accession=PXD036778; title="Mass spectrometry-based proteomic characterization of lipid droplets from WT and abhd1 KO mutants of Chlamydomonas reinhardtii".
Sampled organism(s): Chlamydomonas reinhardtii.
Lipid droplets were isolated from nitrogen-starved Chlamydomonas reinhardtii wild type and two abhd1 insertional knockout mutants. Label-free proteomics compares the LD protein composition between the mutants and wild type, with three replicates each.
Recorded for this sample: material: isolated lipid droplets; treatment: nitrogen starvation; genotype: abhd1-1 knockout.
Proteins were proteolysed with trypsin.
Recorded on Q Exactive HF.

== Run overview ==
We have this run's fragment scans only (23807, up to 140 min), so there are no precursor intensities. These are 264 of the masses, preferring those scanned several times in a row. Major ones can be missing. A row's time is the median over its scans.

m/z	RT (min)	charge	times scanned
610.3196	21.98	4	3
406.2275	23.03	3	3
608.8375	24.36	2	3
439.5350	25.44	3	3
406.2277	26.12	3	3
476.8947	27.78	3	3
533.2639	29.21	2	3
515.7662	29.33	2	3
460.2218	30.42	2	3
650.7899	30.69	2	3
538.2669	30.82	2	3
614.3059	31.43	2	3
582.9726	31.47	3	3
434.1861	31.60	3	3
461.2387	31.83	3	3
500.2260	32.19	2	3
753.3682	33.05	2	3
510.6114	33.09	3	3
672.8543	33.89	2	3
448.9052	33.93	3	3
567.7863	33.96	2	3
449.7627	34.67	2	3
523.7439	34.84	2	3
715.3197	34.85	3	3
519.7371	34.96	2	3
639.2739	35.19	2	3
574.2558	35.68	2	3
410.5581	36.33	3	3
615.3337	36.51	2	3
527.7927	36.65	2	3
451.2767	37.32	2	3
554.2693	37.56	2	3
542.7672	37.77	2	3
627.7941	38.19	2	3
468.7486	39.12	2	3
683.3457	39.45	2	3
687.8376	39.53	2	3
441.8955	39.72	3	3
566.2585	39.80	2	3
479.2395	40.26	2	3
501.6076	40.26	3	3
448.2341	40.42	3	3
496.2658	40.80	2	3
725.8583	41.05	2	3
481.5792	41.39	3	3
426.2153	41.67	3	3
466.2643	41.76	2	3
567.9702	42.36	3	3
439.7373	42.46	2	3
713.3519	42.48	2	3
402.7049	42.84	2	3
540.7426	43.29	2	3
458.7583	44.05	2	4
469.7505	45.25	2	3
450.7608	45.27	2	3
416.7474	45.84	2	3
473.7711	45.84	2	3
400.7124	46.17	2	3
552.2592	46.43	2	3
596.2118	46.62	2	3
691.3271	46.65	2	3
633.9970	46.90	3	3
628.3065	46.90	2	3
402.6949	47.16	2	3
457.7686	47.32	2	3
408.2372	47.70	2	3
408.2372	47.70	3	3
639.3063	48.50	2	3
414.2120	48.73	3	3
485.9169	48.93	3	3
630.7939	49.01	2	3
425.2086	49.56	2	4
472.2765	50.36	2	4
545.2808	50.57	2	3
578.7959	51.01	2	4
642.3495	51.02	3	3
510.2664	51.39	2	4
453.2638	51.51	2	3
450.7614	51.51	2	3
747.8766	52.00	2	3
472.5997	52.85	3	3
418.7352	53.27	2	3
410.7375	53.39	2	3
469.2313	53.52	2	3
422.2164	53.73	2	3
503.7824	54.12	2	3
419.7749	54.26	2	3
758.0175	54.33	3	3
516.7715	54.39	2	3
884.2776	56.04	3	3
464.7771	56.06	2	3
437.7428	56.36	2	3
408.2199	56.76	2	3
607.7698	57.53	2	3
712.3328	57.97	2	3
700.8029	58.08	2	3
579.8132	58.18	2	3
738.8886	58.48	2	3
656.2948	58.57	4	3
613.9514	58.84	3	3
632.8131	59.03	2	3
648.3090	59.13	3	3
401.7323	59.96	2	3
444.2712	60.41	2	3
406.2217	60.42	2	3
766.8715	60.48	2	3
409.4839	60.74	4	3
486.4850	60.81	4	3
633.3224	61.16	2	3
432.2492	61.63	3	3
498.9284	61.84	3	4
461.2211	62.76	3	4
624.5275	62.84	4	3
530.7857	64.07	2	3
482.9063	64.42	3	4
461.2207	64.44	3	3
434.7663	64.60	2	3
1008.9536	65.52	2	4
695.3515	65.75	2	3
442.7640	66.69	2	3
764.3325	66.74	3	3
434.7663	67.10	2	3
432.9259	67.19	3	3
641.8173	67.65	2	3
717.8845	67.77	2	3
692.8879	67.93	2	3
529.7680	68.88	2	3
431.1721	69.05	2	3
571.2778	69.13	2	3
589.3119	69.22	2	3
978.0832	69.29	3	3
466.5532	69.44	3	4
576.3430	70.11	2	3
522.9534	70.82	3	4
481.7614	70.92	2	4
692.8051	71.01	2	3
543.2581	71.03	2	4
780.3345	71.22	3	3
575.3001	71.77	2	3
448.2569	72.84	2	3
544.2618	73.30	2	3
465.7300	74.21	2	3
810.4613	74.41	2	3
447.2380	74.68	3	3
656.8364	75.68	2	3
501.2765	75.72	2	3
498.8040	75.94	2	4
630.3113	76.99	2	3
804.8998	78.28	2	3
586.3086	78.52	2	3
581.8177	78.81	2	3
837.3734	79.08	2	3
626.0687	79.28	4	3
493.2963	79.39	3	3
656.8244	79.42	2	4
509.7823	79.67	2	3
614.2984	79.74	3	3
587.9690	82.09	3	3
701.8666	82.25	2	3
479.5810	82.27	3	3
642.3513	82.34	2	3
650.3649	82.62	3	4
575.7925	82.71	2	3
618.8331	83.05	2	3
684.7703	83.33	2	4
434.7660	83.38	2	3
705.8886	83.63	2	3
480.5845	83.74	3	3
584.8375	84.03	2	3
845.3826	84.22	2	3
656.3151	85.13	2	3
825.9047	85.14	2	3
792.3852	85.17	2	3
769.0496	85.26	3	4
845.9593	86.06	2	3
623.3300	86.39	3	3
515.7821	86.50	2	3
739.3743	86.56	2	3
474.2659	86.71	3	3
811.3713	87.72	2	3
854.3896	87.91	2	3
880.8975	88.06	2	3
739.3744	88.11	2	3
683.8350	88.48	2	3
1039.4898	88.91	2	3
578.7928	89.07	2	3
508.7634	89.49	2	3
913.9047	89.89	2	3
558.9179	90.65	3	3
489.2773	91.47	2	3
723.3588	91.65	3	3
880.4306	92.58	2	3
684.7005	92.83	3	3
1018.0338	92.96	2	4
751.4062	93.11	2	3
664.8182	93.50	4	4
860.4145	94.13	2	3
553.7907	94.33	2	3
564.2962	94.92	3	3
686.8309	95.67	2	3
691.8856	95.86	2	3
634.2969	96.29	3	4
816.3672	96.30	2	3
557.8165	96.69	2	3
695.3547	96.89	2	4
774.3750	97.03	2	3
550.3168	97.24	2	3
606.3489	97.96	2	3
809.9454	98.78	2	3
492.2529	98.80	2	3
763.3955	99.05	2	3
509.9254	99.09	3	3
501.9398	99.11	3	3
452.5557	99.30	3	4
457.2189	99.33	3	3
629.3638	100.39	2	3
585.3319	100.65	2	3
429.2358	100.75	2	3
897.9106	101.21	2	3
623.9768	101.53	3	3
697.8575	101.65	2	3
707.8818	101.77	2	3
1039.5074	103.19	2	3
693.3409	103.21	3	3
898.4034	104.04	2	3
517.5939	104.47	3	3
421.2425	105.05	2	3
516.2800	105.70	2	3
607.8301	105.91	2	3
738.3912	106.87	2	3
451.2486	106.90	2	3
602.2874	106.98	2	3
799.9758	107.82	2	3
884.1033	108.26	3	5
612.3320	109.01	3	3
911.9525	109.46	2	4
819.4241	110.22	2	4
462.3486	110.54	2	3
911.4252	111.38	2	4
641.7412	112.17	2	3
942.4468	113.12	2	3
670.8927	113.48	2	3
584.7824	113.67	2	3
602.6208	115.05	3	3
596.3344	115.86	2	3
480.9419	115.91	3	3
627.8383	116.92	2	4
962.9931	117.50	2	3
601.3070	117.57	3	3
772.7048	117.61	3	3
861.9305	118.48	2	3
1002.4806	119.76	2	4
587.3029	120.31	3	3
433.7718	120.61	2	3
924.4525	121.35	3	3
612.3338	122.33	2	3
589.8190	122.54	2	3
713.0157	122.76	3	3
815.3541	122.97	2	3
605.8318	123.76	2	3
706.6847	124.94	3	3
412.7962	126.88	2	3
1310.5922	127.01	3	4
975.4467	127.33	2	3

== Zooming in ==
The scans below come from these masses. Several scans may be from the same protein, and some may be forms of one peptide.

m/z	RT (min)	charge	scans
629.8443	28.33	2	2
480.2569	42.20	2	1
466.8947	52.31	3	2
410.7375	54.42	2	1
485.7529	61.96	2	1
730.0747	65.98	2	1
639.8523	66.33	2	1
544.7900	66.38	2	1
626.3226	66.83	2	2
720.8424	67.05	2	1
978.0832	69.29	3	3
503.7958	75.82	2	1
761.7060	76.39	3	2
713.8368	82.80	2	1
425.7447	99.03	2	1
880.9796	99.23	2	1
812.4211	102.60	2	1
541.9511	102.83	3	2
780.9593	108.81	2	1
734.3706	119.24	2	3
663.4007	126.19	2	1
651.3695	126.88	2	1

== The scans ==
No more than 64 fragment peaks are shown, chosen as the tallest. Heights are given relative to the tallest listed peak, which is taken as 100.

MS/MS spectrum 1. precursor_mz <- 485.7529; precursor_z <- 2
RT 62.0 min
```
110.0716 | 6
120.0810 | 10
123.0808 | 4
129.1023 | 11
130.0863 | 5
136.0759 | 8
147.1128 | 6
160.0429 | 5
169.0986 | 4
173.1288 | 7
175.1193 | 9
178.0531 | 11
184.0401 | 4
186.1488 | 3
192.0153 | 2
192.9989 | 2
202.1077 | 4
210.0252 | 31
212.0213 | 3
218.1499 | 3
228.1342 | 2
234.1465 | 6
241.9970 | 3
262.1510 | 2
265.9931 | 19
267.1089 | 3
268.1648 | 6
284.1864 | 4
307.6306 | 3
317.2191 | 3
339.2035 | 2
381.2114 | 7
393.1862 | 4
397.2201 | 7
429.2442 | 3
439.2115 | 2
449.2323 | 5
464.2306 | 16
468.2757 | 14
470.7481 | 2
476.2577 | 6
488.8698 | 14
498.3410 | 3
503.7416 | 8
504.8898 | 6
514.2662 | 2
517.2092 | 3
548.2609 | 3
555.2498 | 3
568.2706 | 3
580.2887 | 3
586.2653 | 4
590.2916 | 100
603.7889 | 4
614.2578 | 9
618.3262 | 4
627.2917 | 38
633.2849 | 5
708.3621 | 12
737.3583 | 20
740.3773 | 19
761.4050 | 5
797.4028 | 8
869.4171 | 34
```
Labelled peaks:
ion	m/z
y(1)	147.11
y(2)	234.15
y(3)	381.21
b(4)	590.29
b(5)	737.36
y(1)-18	129.10
y(1)-17	130.09
F immonium	120.08
Y immonium	136.08
Peptide matches:
#1 (ac)-RYIDFSK, medium, 70%
Source protein: Phospholipid/glycerol acyltransferase domain-containing protein (CHLRE_05g248150v5, A0A2K3DS05), if the peptide is right

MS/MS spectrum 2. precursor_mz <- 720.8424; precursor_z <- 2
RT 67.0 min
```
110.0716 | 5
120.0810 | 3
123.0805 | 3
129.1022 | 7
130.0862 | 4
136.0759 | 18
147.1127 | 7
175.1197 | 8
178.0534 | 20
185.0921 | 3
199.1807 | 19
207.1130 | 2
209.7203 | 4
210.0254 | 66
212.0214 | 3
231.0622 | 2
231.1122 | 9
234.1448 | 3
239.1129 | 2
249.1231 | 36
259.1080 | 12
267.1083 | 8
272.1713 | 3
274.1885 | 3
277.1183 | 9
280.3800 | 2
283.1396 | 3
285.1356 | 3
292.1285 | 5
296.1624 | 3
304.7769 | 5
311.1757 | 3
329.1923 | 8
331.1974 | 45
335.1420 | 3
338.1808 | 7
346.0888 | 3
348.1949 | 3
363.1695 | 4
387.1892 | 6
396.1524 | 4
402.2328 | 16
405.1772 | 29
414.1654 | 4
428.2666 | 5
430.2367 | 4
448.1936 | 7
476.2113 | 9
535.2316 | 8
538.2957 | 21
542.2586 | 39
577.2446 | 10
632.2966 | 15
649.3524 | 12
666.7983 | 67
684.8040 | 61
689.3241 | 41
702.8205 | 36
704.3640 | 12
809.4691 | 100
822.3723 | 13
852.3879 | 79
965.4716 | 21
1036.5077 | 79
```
Labelled peaks:
ion	m/z
y(1)	147.11
y(4)	542.26
y(5)	689.32
y(6)	852.39
y(7)	965.47
b(2)	277.12
b(3)	405.18
b(4)	476.21
y(1)-18	129.10
y(1)-17	130.09
y(3)-18	387.19
b(2)-18	259.11
a(2)	249.12
internal HEE	396.15
H immonium	110.07
F immonium	120.08
Y immonium	136.08
Peptide matches:
#1 (ac)-AYQAIYFHEEK, medium, 80%
Source protein: Phospholipid/glycerol acyltransferase domain-containing protein (CHLRE_05g248150v5, A0A2K3DS05), if the peptide is right

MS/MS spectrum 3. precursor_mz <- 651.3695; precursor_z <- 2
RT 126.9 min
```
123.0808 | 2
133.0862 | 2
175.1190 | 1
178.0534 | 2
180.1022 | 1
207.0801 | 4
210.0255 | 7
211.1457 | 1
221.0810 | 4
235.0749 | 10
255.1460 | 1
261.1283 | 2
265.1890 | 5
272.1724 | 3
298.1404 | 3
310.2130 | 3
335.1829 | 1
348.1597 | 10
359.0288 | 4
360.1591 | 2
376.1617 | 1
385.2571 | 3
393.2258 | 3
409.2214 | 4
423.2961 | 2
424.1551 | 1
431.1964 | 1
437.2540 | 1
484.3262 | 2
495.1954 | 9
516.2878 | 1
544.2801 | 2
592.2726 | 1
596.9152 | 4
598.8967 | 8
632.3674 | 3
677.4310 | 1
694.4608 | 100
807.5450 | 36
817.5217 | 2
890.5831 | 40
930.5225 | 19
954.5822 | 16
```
Labelled peaks:
ion	m/z
y(1)	175.12
y(2)	272.17
y(3)	385.26
y(4)	484.33
y(6)	694.46
y(7)	807.55
y(8)	954.58
b(2)	235.07
b(3)	348.16
b(4)	495.20
y(2)-17	255.15
y(6)-17	677.43
y(8)-64	890.58
b(4)-64	431.20
b(5)-64	544.28
a(2)	207.08
internal LP	211.15
internal IM(ox)	261.13
internal PLV	310.21
internal LPLV	423.30
Peptide matches:
#1 M(diox)AIM(ox)LPLVIPR, fairly high, 85%
Source protein: Phospholipid/glycerol acyltransferase domain-containing protein (CHLRE_05g248150v5, A0A2K3DS05)

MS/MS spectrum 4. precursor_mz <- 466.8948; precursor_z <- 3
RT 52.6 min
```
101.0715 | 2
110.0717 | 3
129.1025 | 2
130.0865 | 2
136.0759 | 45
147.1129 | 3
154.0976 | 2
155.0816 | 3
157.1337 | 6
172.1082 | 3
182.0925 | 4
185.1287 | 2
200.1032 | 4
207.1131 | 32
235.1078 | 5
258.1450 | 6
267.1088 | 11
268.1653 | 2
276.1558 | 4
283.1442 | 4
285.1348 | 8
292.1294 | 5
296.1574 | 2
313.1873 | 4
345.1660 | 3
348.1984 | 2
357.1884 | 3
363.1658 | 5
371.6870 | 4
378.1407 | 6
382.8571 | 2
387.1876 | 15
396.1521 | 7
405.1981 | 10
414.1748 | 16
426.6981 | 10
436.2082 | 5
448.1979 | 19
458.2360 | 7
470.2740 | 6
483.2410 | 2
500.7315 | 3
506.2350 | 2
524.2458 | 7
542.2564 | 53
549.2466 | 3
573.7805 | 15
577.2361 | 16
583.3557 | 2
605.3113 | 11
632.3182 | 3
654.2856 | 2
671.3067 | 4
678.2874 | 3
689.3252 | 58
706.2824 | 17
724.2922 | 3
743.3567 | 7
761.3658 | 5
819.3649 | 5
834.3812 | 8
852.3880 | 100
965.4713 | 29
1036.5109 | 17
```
Labelled peaks:
ion	m/z
y(1)	147.11
y(2)	276.16
y(3)	405.20
y(4)	542.26
y(5)	689.33
y(5)^2	345.17
y(6)	852.39
y(6)^2	426.70
y(7)	965.47
y(7)^2	483.24
y(8)	1036.51
b(2)	235.11
b(3)	363.17
y(1)-18	129.10
y(1)-17	130.09
y(2)-18	258.15
y(3)-18	387.19
y(4)-18	524.25
y(6)-18	834.38
y(9)-18^2	573.78
a(2)	207.11
internal AI-28	157.13
internal QA-28	172.11
internal AI	185.13
internal QA	200.10
internal HE	267.11
internal FH	285.13
internal YQ	292.13
internal QAI	313.19
internal HEE-18	378.14
internal HEE	396.15
internal FHE	414.17
internal YFH	448.20
Q immonium	101.07
H immonium	110.07
Y immonium	136.08
Peptide matches:
#1 AYQAIYFHEEK, high, 99%
Source protein: Phospholipid/glycerol acyltransferase domain-containing protein (CHLRE_05g248150v5, A0A2K3DS05)

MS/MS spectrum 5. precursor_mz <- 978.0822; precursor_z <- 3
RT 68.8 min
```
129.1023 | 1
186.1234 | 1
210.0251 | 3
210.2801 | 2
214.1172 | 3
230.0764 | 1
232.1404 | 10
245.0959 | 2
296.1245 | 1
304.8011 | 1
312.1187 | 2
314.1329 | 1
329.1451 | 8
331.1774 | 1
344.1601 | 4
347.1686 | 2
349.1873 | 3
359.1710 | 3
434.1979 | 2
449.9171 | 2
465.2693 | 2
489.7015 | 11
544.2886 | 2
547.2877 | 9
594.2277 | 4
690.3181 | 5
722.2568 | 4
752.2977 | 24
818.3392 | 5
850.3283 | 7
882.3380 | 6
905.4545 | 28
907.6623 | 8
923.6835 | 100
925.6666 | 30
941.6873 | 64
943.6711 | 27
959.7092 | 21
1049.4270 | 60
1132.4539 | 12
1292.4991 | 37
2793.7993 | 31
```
Labelled peaks:
ion	m/z
y(2)	232.14
y(3)	347.17
y(4)	434.20
y(5)	594.23
y(7)	752.30
y(9)^2	489.70
y(10)	1049.43
y(15)^2	850.33
b(2)	214.12
b(3)	329.15
y(12)-64	1292.50
b(3)-17	312.12
a(2)	186.12
internal DPT-18	296.12
internal DPT	314.13
internal YGK	349.19
internal PGGF	359.17
internal PTYGK	547.29
Peptide matches:
#1 VNDPTYGKPGGFPM(ox)VC(cam)M(ox)APEGTC(cam)SDGR, fairly high, 90%
Source protein: Phospholipid/glycerol acyltransferase domain-containing protein (CHLRE_05g248150v5, A0A2K3DS05)

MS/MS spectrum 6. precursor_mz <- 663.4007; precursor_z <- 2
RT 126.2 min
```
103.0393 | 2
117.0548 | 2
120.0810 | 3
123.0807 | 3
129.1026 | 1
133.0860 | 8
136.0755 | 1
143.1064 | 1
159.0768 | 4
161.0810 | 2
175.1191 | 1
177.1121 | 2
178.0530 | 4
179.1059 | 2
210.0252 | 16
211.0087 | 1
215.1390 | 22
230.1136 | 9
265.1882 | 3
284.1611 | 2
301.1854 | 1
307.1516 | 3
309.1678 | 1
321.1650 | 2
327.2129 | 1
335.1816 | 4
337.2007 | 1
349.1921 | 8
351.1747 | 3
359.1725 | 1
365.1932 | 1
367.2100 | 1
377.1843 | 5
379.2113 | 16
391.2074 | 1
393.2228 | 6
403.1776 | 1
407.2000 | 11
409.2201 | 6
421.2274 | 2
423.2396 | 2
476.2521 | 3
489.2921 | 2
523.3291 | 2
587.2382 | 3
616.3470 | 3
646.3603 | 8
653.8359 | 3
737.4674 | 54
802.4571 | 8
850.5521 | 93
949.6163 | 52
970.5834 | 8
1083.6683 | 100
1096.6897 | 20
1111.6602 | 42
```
Labelled peaks:
ion	m/z
y(2)	215.14
y(7)	737.47
y(8)	850.55
y(9)	949.62
y(10)	1096.69
b(2)	159.08
b(3)	230.11
b(4)	377.18
b(5)	476.25
b(7)	646.36
b(8)	802.46
b(11)	1111.66
b(4)-18	359.17
b(8)-17^2	393.22
a(11)	1083.67
internal LGR	327.21
F immonium	120.08
Peptide matches:
#1 TGAFVLGRPVLPV, high, 99%
Source protein: Phospholipid/glycerol acyltransferase domain-containing protein (CHLRE_05g248150v5, A0A2K3DS05)

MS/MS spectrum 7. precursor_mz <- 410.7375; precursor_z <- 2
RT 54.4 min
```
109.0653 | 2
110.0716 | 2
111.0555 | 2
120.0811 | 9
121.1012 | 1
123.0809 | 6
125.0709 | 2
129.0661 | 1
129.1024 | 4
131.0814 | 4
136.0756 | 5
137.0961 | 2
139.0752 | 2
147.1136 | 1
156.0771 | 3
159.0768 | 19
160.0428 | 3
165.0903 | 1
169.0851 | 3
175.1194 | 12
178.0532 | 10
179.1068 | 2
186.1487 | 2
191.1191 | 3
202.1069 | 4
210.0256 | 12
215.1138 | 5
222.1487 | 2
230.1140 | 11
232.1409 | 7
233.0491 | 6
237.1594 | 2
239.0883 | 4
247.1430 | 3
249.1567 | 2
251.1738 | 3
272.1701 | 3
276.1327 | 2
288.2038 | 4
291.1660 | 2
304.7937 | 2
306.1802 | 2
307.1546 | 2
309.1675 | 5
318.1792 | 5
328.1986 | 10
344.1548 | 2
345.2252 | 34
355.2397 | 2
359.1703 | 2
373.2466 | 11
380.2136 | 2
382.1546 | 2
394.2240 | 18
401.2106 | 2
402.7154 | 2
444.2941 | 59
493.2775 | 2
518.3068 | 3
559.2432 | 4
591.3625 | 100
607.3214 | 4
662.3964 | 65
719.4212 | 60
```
Relative to scan 6, this peptide measures about 505.33 Da lighter. Recurring here: that scan's b(2) and b(3). Moved by the same mass: scan 6's y(7) to 232.14 (y(2) here), y(8) to 345.23 (y(3) here), y(9) to 444.29 (y(4) here), y(10) to 591.36 (y(5) here).
Labelled peaks:
ion	m/z
y(1)	175.12
y(2)	232.14
y(3)	345.23
y(4)	444.29
y(5)	591.36
y(6)	662.40
y(7)	719.42
b(2)	159.08
b(3)	230.11
y(2)-17	215.11
y(3)-17	328.20
b(4)-18	359.17
a(2)	131.08
internal GA	129.07
internal FV	247.14
internal GAF	276.13
internal AFV	318.18
F immonium	120.08
Peptide matches:
#1 TGAFVLGR, high, 99%
Source protein: Phospholipid/glycerol acyltransferase domain-containing protein (CHLRE_05g248150v5, A0A2K3DS05)

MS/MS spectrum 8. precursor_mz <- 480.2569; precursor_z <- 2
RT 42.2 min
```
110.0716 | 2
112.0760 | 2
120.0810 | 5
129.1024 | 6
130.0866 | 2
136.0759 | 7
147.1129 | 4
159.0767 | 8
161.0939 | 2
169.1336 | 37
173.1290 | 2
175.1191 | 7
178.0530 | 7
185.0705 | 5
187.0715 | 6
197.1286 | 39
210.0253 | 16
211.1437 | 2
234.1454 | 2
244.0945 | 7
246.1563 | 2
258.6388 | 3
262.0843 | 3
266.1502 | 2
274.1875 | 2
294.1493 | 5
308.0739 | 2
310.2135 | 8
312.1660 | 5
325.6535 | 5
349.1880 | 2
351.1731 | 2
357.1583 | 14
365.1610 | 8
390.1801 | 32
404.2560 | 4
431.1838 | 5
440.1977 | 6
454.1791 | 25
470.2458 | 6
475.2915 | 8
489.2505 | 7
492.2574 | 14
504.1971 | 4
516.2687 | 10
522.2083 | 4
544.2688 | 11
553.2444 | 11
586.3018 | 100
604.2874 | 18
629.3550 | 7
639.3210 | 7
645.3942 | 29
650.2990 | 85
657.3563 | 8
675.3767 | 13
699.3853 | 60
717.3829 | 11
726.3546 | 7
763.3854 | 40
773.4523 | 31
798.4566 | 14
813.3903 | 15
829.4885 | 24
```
Labelled peaks:
ion	m/z
y(1)	147.11
y(2)	294.15
y(3)	454.18
y(4)	553.24
y(5)	650.30
y(5)^2	325.65
y(6)	763.39
b(2)	197.13
b(3)	310.21
y(1)-18	129.10
y(1)-17	130.09
y(3)-64	390.18
y(4)-64	489.25
y(5)-64	586.30
y(6)-64	699.39
y(7)-64	798.46
a(2)	169.13
internal PVC(cam)	357.16
internal LPVC(cam)	470.25
internal PVC(cam)M(ox)	504.20
Peptide matches:
#1 PVLPVC(cam)M(ox)K, high, 99%
Source protein: Phospholipid/glycerol acyltransferase domain-containing protein (CHLRE_05g248150v5, A0A2K3DS05)

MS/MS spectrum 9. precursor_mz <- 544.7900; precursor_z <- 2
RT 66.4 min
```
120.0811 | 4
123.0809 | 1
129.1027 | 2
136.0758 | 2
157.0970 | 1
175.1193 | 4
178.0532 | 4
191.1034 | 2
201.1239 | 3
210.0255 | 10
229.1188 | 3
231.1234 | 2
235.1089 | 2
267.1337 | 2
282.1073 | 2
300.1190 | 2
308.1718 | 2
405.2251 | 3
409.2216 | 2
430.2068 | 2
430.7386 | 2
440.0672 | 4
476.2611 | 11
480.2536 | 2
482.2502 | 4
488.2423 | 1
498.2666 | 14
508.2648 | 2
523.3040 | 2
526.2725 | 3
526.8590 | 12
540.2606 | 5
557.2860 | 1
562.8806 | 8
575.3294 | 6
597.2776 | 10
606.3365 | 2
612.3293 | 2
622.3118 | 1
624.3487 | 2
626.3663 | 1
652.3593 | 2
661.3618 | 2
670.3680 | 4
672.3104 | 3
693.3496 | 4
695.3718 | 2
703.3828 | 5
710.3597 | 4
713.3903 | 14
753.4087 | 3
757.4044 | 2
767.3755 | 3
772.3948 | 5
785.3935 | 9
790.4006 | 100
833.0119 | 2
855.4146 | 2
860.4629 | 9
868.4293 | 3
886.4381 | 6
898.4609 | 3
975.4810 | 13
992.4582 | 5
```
Labelled peaks:
ion	m/z
y(2)	191.10
y(5)	498.27
y(6)	626.37
y(7)	713.39
y(8)	860.46
y(8)^2	430.74
y(9)	975.48
y(9)^2	488.24
b(2)	229.12
b(7)	785.39
b(8)	898.46
y(5)-18	480.25
y(7)-18	695.37
b(6)-18	710.36
b(7)-18	767.38
a(2)	201.12
internal HGL	308.17
internal HGLT	409.22
F immonium	120.08
Peptide matches:
#1 IDFSKHGLTA, high, 99%
Source protein: Phospholipid/glycerol acyltransferase domain-containing protein (CHLRE_05g248150v5, A0A2K3DS05)

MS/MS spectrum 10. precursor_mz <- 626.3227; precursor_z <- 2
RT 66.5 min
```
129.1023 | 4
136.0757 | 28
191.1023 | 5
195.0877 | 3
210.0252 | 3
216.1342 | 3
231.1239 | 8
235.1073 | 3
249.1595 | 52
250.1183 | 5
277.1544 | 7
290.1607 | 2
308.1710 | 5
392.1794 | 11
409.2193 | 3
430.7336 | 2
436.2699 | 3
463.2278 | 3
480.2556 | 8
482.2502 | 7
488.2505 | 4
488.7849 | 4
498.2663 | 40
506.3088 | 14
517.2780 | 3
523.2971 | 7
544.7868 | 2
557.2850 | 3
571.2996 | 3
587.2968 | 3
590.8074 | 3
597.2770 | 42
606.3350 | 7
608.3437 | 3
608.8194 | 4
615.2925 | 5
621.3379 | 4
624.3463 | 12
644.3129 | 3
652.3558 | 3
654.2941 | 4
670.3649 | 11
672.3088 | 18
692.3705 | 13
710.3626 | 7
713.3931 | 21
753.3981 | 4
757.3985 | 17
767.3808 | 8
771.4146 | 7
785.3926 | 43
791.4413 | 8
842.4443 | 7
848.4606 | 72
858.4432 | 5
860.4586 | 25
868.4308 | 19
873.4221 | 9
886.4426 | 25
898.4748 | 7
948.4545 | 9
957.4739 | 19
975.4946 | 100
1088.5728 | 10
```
Relative to scan 9, the neutral mass is about 163.07 Da heavier. Shared peaks include that scan's y(2), y(5), y(7), y(8), y(8)^2, y(9) and y(9)^2. Moved by the same mass: that scan's b(2) to 392.18 (b(3) here), b(7) to 948.45 (b(8) here).
Labelled peaks:
ion	m/z
y(2)	191.10
y(5)	498.27
y(7)	713.39
y(8)	860.46
y(8)^2	430.73
y(9)	975.49
y(9)^2	488.25
y(10)	1088.57
y(10)^2	544.79
b(2)	277.15
b(3)	392.18
b(8)	948.45
y(5)-18	480.26
y(8)-18	842.44
y(9)-18	957.47
b(7)-18	873.42
a(2)	249.16
internal HG	195.09
internal SK	216.13
internal FS	235.11
internal HGL	308.17
internal HGLT	409.22
Y immonium	136.08
Peptide matches:
#1 YIDFSKHGLTA, high, 99%
Source protein: Phospholipid/glycerol acyltransferase domain-containing protein (CHLRE_05g248150v5, A0A2K3DS05)

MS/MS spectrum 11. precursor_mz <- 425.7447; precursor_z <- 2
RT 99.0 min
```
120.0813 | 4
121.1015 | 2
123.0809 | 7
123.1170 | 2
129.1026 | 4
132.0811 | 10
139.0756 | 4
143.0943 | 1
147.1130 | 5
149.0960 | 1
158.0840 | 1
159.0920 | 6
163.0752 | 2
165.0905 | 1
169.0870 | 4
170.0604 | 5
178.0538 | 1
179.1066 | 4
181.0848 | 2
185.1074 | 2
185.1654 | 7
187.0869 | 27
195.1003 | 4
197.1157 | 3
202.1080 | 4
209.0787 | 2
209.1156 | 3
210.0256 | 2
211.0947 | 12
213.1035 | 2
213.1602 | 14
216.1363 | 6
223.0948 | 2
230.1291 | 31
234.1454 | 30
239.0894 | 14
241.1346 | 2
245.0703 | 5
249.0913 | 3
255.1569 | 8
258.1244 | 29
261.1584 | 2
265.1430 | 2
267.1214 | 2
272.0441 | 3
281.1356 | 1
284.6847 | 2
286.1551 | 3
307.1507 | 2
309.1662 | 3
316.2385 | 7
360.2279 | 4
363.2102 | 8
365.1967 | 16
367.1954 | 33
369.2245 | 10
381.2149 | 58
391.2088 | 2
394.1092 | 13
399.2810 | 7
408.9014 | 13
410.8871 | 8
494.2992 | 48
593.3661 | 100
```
Labelled peaks:
ion	m/z
y(1)	147.11
y(2)	234.15
y(3)	381.21
y(4)	494.30
y(5)	593.37
b(2)	258.12
y(1)-18	129.10
y(2)-18	216.14
a(2)	230.13
internal VL-28	185.17
internal VL	213.16
internal LF	261.16
internal WV	286.16
internal VLF	360.23
F immonium	120.08
W immonium	159.09
Peptide matches:
#1 AWVLFSK, high, 99%
Source protein: Phospholipid/glycerol acyltransferase domain-containing protein (CHLRE_05g248150v5, A0A2K3DS05)

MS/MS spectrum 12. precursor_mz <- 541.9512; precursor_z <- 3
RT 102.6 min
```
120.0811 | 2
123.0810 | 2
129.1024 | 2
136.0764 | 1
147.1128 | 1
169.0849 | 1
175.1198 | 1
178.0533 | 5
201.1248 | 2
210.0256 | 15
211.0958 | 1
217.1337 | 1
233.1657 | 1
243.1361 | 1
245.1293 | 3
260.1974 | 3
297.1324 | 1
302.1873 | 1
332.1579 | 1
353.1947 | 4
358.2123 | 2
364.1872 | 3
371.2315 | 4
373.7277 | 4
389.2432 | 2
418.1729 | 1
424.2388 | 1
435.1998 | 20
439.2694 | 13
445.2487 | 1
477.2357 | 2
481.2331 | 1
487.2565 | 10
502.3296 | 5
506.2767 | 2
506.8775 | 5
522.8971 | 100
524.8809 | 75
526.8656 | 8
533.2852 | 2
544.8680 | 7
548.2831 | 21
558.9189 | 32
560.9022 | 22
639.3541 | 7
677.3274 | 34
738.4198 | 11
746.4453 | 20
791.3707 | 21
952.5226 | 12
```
Labelled peaks:
ion	m/z
y(1)	147.11
y(2)	260.20
y(3)	389.24
y(4)	502.33
y(6)	746.45
y(6)^2	373.73
b(3)	435.20
b(4)	548.28
b(5)	677.33
b(6)	791.37
y(1)-18	129.10
y(3)-18	371.23
b(3)-17	418.17
internal PFI	358.21
internal SPFI	445.25
internal PFIE	487.26
F immonium	120.08
Y immonium	136.08
Peptide matches:
#1 RYDLENSPFIELK, high, 99%
Source protein: Phospholipid/glycerol acyltransferase domain-containing protein (CHLRE_05g248150v5, A0A2K3DS05)

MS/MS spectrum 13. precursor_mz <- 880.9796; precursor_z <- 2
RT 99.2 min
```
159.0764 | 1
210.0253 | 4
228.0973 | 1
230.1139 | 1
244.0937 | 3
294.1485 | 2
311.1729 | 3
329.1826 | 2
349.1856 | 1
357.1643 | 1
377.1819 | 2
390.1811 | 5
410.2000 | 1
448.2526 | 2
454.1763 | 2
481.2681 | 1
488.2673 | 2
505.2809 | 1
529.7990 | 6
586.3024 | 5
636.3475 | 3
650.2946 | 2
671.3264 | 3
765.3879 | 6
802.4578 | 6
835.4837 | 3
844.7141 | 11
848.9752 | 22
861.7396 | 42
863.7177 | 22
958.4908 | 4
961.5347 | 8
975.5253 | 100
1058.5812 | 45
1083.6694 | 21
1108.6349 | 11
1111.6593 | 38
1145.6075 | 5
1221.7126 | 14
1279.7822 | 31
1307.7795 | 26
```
Against scan 8, the neutral mass is about 801.45 Da heavier. Recurring here: that scan's y(2), y(3) and y(5). Moved by the same mass: scan 8's b(3) to 1111.66 (b(11) here).
Labelled peaks:
ion	m/z
y(2)	294.15
y(3)	454.18
y(5)	650.29
b(2)	159.08
b(3)	230.11
b(4)	377.18
b(8)	802.46
b(11)	1111.66
b(13)	1307.78
y(3)-64	390.18
y(5)-64	586.30
y(10)-64	1108.63
y(11)-64	1221.71
a(4)	349.19
a(11)	1083.67
a(13)	1279.78
Peptide matches:
#1 TGAFVLGRPVLPVC(cam)M(ox)K, fairly high, 90%
Source protein: Phospholipid/glycerol acyltransferase domain-containing protein (CHLRE_05g248150v5, A0A2K3DS05)

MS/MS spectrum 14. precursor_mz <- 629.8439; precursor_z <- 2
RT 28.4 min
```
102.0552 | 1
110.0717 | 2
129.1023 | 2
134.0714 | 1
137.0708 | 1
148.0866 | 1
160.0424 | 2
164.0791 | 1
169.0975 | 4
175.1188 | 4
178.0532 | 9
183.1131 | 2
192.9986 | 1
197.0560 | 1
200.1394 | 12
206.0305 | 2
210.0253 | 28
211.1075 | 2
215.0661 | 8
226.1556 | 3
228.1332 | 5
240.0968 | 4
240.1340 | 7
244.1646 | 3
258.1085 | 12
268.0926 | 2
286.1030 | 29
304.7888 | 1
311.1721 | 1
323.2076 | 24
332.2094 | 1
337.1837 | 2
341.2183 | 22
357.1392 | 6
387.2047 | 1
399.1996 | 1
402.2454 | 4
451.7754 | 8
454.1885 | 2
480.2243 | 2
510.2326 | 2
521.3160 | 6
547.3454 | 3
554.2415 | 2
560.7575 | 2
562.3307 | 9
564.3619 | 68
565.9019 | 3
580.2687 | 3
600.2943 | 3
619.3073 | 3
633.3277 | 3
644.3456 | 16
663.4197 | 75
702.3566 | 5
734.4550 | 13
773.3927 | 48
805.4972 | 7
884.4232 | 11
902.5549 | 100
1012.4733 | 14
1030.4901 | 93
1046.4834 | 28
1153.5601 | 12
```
Labelled peaks:
ion	m/z
y(2)	244.16
y(3)	341.22
y(6)	663.42
y(6)^2	332.21
y(7)	734.46
y(8)	805.50
y(9)	902.55
y(9)^2	451.78
b(2)	215.07
b(3)	286.10
b(4)	357.14
b(5)	454.19
y(1)-18	129.10
y(2)-18	226.16
y(3)-18	323.21
b(2)-18	197.06
b(3)-18	268.09
a(3)	258.11
internal AAP	240.13
internal AAPA	311.17
internal PAAP	337.18
internal PAAPPK	562.33
Peptide matches:
#1 (ac)-DGAAPAAPPKPPK, low, 50%
Source protein: Phospholipid/glycerol acyltransferase domain-containing protein (CHLRE_05g248150v5, A0A2K3DS05), if the peptide is right

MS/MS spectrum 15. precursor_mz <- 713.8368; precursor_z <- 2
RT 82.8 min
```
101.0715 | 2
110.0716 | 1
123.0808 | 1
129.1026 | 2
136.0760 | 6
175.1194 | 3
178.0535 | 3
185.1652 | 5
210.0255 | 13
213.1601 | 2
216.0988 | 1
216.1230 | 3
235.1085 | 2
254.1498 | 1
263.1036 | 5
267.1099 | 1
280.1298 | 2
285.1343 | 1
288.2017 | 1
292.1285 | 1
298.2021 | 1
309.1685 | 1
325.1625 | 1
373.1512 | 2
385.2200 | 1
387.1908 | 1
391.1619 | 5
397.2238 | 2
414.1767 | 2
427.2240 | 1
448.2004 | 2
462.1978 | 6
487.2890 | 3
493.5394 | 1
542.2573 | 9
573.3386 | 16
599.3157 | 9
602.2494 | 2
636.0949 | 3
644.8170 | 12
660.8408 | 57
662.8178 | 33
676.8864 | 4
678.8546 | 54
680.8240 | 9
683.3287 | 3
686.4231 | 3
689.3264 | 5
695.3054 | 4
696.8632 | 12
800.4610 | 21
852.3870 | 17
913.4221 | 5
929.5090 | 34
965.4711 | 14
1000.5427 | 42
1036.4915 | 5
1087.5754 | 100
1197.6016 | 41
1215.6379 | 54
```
Labelled peaks:
ion	m/z
y(4)	542.26
y(5)	689.33
y(6)	852.39
y(7)	965.47
b(2)	263.10
b(3)	391.16
b(4)	462.20
y(1)-18	129.10
y(3)-18	387.19
b(3)-18	373.15
a(2)	235.11
Q immonium	101.07
H immonium	110.07
Y immonium	136.08
Peptide matches:
#1 (fo)-AYQAIYFHEEK, very low, 25%
Source protein: Phospholipid/glycerol acyltransferase domain-containing protein (CHLRE_05g248150v5, A0A2K3DS05), if the peptide is right

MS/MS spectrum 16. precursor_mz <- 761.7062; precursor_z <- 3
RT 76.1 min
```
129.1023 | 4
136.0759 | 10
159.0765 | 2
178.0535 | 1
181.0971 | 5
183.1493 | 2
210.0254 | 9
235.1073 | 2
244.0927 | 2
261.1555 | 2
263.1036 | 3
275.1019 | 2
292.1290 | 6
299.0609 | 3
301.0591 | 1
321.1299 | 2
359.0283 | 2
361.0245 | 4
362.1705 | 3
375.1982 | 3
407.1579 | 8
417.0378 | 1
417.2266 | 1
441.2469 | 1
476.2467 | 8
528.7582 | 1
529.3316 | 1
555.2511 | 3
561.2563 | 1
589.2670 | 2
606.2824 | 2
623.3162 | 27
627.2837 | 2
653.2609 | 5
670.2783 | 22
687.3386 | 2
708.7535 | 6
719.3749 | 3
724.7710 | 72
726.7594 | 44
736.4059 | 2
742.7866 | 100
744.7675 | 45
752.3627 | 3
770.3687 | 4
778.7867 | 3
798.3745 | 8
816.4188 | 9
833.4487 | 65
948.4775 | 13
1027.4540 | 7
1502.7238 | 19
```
Labelled peaks:
ion	m/z
y(2)	261.16
y(3)	375.20
y(4)	476.25
y(5)	623.32
y(6)	736.41
y(7)	833.45
y(7)^2	417.23
y(8)	948.48
y(14)	1502.72
b(2)	292.13
b(3)	407.16
y(1)-18	129.10
y(5)-17	606.28
y(6)-17	719.37
y(7)-17	816.42
b(2)-17	275.10
internal DFV	362.17
internal PGSANQ	555.25
Y immonium	136.08
Peptide matches:
#1 YQDFVKPGSANQDPIFTNNK, high, 99%
Source protein: Chlorophyll a-b binding protein, chloroplastic (LhcI-1, Q75VZ0)

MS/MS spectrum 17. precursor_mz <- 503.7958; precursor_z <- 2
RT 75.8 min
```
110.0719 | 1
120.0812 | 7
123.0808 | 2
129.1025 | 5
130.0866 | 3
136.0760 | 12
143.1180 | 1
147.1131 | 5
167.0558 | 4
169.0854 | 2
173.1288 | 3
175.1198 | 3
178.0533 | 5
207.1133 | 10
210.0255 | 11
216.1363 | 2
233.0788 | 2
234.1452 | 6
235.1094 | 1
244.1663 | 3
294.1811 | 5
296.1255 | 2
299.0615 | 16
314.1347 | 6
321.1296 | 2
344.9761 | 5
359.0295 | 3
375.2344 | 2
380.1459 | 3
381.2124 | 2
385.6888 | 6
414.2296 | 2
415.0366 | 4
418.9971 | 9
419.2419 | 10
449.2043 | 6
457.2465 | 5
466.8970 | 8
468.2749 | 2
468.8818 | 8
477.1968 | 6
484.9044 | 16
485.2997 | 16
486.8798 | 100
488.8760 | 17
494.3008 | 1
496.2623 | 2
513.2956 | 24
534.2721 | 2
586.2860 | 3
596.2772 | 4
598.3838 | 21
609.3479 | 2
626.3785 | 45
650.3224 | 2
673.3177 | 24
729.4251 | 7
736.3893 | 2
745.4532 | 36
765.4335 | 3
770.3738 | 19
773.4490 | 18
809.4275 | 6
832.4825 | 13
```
Compared with scan 11, this peptide measures about 156.10 Da heavier. The peaks in common include scan 11's y(1), y(2), y(3) and y(4). Moved by the same mass: that scan's b(2) to 414.23 (b(3) here).
Labelled peaks:
ion	m/z
y(1)	147.11
y(2)	234.15
y(3)	381.21
y(4)	494.30
b(3)	414.23
b(4)	513.30
b(5)	626.38
b(6)	773.45
y(1)-18	129.10
y(1)-17	130.09
y(2)-18	216.14
y(7)-18	832.48
b(4)-17	496.26
b(5)-17	609.35
a(4)	485.30
a(5)	598.38
a(6)	745.45
F immonium	120.08
Peptide matches:
#1 RAWVLFSK, high, 99%
Source protein: Phospholipid/glycerol acyltransferase domain-containing protein (CHLRE_05g248150v5, A0A2K3DS05)

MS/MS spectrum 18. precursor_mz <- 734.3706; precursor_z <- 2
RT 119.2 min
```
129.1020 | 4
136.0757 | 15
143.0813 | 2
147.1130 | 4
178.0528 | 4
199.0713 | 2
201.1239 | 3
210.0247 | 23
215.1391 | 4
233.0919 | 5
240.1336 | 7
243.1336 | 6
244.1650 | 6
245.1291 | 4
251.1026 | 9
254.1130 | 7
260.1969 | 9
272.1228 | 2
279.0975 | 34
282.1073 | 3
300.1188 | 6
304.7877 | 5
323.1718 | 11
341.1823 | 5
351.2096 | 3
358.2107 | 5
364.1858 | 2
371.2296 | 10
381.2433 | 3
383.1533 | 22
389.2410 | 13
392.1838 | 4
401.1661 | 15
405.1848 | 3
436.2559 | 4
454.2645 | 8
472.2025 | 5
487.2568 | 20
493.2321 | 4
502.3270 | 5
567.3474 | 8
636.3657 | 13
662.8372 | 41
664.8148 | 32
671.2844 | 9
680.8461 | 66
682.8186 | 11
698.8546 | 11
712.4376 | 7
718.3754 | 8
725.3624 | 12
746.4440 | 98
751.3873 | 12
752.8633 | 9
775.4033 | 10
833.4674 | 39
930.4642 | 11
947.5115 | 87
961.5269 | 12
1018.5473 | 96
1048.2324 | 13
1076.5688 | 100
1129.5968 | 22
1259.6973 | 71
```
Compared with scan 12, the neutral mass is about 156.11 Da lighter. The peaks in common include scan 12's y(1), y(2), y(3), y(4) and y(6). Shifted by that mass: that scan's b(3) to 279.10 (b(2) here), b(4) to 392.18 (b(3) here).
Labelled peaks:
ion	m/z
y(1)	147.11
y(2)	260.20
y(3)	389.24
y(4)	502.33
y(6)	746.44
y(7)	833.47
y(8)	947.51
y(9)	1076.57
b(2)	279.10
b(3)	392.18
y(1)-18	129.10
y(3)-18	371.23
a(2)	251.10
a(3)	364.19
precursor-18^2	725.36
internal PFI	358.21
internal DLEN	472.20
internal PFIE	487.26
Y immonium	136.08
Peptide matches:
#1 YDLENSPFIELK, high, 99%
Source protein: Phospholipid/glycerol acyltransferase domain-containing protein (CHLRE_05g248150v5, A0A2K3DS05)

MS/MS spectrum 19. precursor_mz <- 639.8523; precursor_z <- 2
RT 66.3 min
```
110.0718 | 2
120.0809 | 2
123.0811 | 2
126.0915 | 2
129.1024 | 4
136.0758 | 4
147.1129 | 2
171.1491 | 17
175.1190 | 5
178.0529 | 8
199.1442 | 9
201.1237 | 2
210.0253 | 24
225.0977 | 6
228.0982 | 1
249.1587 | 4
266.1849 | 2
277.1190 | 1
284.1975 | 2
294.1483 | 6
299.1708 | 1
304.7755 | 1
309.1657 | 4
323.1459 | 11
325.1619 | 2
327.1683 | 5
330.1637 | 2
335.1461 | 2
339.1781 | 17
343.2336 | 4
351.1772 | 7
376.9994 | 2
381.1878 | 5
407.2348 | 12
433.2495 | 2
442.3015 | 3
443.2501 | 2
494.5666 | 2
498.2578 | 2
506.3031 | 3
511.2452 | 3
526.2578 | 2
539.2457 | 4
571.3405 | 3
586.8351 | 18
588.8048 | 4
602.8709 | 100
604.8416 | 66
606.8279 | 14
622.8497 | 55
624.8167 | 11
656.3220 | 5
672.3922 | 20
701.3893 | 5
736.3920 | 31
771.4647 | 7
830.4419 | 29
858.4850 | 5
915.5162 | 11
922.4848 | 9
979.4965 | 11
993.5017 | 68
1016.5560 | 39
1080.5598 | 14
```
Labelled peaks:
ion	m/z
y(1)	147.11
y(2)	294.15
y(3)	407.23
y(4)	506.30
y(6)	736.39
y(8)	922.48
y(10)	1080.56
b(2)	199.14
y(1)-18	129.10
y(2)-17	277.12
y(3)-64	343.23
y(4)-64	442.30
y(6)-64	672.39
y(7)-64	771.46
y(9)-64	915.52
y(10)-64	1016.56
a(2)	171.15
Peptide matches:
#1 VVTGSVTEVLM(ox)K, high, 99%
Source protein: Phospholipid/glycerol acyltransferase domain-containing protein (CHLRE_05g248150v5, A0A2K3DS05)

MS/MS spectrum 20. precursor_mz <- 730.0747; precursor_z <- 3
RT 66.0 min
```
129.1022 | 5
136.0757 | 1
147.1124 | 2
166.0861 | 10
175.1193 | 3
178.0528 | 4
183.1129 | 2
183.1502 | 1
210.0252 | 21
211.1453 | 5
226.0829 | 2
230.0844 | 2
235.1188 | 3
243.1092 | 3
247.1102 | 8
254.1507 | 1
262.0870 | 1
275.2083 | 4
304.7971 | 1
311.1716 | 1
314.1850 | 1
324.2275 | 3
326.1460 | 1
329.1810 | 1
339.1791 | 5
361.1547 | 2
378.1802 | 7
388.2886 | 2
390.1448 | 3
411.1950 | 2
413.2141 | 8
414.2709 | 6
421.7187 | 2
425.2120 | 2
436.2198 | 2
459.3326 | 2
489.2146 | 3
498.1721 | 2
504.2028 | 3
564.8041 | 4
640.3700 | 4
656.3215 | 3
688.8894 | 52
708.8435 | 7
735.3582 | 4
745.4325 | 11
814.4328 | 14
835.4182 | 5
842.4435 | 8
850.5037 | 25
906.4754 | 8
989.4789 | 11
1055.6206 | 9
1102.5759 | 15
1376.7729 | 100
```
Labelled peaks:
ion	m/z
y(1)	147.11
y(2)	275.21
y(3)	388.29
y(4)	459.33
y(9)	1055.62
y(11)^2	640.37
y(12)	1376.77
y(12)^2	688.89
y(13)^2	745.43
y(15)^2	850.50
b(2)	247.11
b(3)	361.15
b(4)	489.21
b(13)^2	735.36
y(1)-18	129.10
b(2)-64	183.11
b(4)-64	425.21
internal PL-28	183.15
internal PL	211.15
internal PH	235.12
internal NQ	243.11
internal M(ox)N	262.09
internal PLL	324.23
internal M(ox)NQ	390.14
Peptide matches:
#1 VM(ox)NQPLLPHSHAQFLALKK, high, 99%
Source protein: Phospholipid/glycerol acyltransferase domain-containing protein (CHLRE_05g248150v5, A0A2K3DS05)

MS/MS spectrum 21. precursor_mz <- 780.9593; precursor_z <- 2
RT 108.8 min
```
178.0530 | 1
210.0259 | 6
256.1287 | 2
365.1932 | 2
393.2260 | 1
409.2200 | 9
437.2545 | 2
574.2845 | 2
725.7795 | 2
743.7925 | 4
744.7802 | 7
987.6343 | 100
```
Labelled peaks:
ion	m/z
y(8)	987.63
b(6)	574.28
b(3)-18	256.13
Peptide matches:
#1 SSVSNVPILKYVVR, low, 60%
Source protein: Phospholipid/glycerol acyltransferase domain-containing protein (CHLRE_05g248150v5, A0A2K3DS05), if the peptide is right

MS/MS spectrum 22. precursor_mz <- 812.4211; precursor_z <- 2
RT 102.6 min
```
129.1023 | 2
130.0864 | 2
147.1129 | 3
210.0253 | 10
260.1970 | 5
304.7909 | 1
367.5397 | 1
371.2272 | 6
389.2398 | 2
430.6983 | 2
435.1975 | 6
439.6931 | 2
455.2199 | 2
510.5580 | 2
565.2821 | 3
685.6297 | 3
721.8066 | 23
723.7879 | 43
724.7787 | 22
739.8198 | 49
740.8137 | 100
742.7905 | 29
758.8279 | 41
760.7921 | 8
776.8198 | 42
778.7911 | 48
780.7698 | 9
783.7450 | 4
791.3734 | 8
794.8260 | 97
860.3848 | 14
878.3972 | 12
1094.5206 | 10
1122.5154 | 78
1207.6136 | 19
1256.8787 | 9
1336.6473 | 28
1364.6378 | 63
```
The same neutral mass as scan 12, in a different charge state and at about the same time. Recurring here: that scan's b(3), b(6), y(1), y(2) and y(3).
Labelled peaks:
ion	m/z
y(1)	147.11
y(2)	260.20
y(3)	389.24
b(3)	435.20
b(6)	791.37
b(7)	878.40
b(9)	1122.52
b(11)	1364.64
y(1)-18	129.10
y(1)-17	130.09
y(3)-18	371.23
b(7)-18	860.38
b(7)-18^2	430.70
a(9)	1094.52
a(11)	1336.65
Peptide matches:
#1 RYDLENSPFIELK, high, 99%
Source protein: Phospholipid/glycerol acyltransferase domain-containing protein (CHLRE_05g248150v5, A0A2K3DS05)

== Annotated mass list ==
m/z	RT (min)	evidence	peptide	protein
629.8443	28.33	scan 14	(ac)-DGAAPAAPPKPPK (only a guess)	Phospholipid/glycerol acyltransferase domain-containing protein (A0A2K3DS05), if the peptide is right
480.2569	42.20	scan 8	PVLPVC(cam)M(ox)K	Phospholipid/glycerol acyltransferase domain-containing protein (A0A2K3DS05)
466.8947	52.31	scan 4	AYQAIYFHEEK	Phospholipid/glycerol acyltransferase domain-containing protein (A0A2K3DS05)
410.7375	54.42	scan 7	TGAFVLGR	Phospholipid/glycerol acyltransferase domain-containing protein (A0A2K3DS05)
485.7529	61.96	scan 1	(ac)-RYIDFSK (uncertain)	Phospholipid/glycerol acyltransferase domain-containing protein (A0A2K3DS05), if the peptide is right
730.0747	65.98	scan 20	VM(ox)NQPLLPHSHAQFLALKK	Phospholipid/glycerol acyltransferase domain-containing protein (A0A2K3DS05)
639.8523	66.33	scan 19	VVTGSVTEVLM(ox)K	Phospholipid/glycerol acyltransferase domain-containing protein (A0A2K3DS05)
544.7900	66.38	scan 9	IDFSKHGLTA	Phospholipid/glycerol acyltransferase domain-containing protein (A0A2K3DS05)
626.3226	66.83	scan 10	YIDFSKHGLTA	Phospholipid/glycerol acyltransferase domain-containing protein (A0A2K3DS05)
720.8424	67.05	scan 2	(ac)-AYQAIYFHEEK (uncertain)	Phospholipid/glycerol acyltransferase domain-containing protein (A0A2K3DS05), if the peptide is right
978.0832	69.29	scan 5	VNDPTYGKPGGFPM(ox)VC(cam)M(ox)APEGTC(cam)SDGR	Phospholipid/glycerol acyltransferase domain-containing protein (A0A2K3DS05)
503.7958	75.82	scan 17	RAWVLFSK	Phospholipid/glycerol acyltransferase domain-containing protein (A0A2K3DS05)
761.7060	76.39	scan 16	YQDFVKPGSANQDPIFTNNK	LhcI-1
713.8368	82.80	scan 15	(fo)-AYQAIYFHEEK (only a guess)	Phospholipid/glycerol acyltransferase domain-containing protein (A0A2K3DS05), if the peptide is right
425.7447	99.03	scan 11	AWVLFSK	Phospholipid/glycerol acyltransferase domain-containing protein (A0A2K3DS05)
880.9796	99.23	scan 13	TGAFVLGRPVLPVC(cam)M(ox)K	Phospholipid/glycerol acyltransferase domain-containing protein (A0A2K3DS05)
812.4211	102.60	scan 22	RYDLENSPFIELK	Phospholipid/glycerol acyltransferase domain-containing protein (A0A2K3DS05)
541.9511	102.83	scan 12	RYDLENSPFIELK	Phospholipid/glycerol acyltransferase domain-containing protein (A0A2K3DS05)
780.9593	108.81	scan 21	SSVSNVPILKYVVR (uncertain)	Phospholipid/glycerol acyltransferase domain-containing protein (A0A2K3DS05), if the peptide is right
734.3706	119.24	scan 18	YDLENSPFIELK	Phospholipid/glycerol acyltransferase domain-containing protein (A0A2K3DS05)
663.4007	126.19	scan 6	TGAFVLGRPVLPV	Phospholipid/glycerol acyltransferase domain-containing protein (A0A2K3DS05)
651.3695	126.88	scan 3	M(diox)AIM(ox)LPLVIPR	Phospholipid/glycerol acyltransferase domain-containing protein (A0A2K3DS05)

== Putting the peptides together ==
- Scans 3, 4, 5, 6, 7, 8, 9, 10, 11, 12, 13, 17, 18, 19, 20 and 22: 15 peptides of Phospholipid/glycerol acyltransferase domain-containing protein (CHLRE_05g248150v5, A0A2K3DS05). These scans cover residues 17-29, 40-50, 83-90, 161-171, 194-205, 207-233, 240-255, 318-336 and 360-370 of its 370 residues. Scans 1, 2, 14, 15 and 21 may belong here too.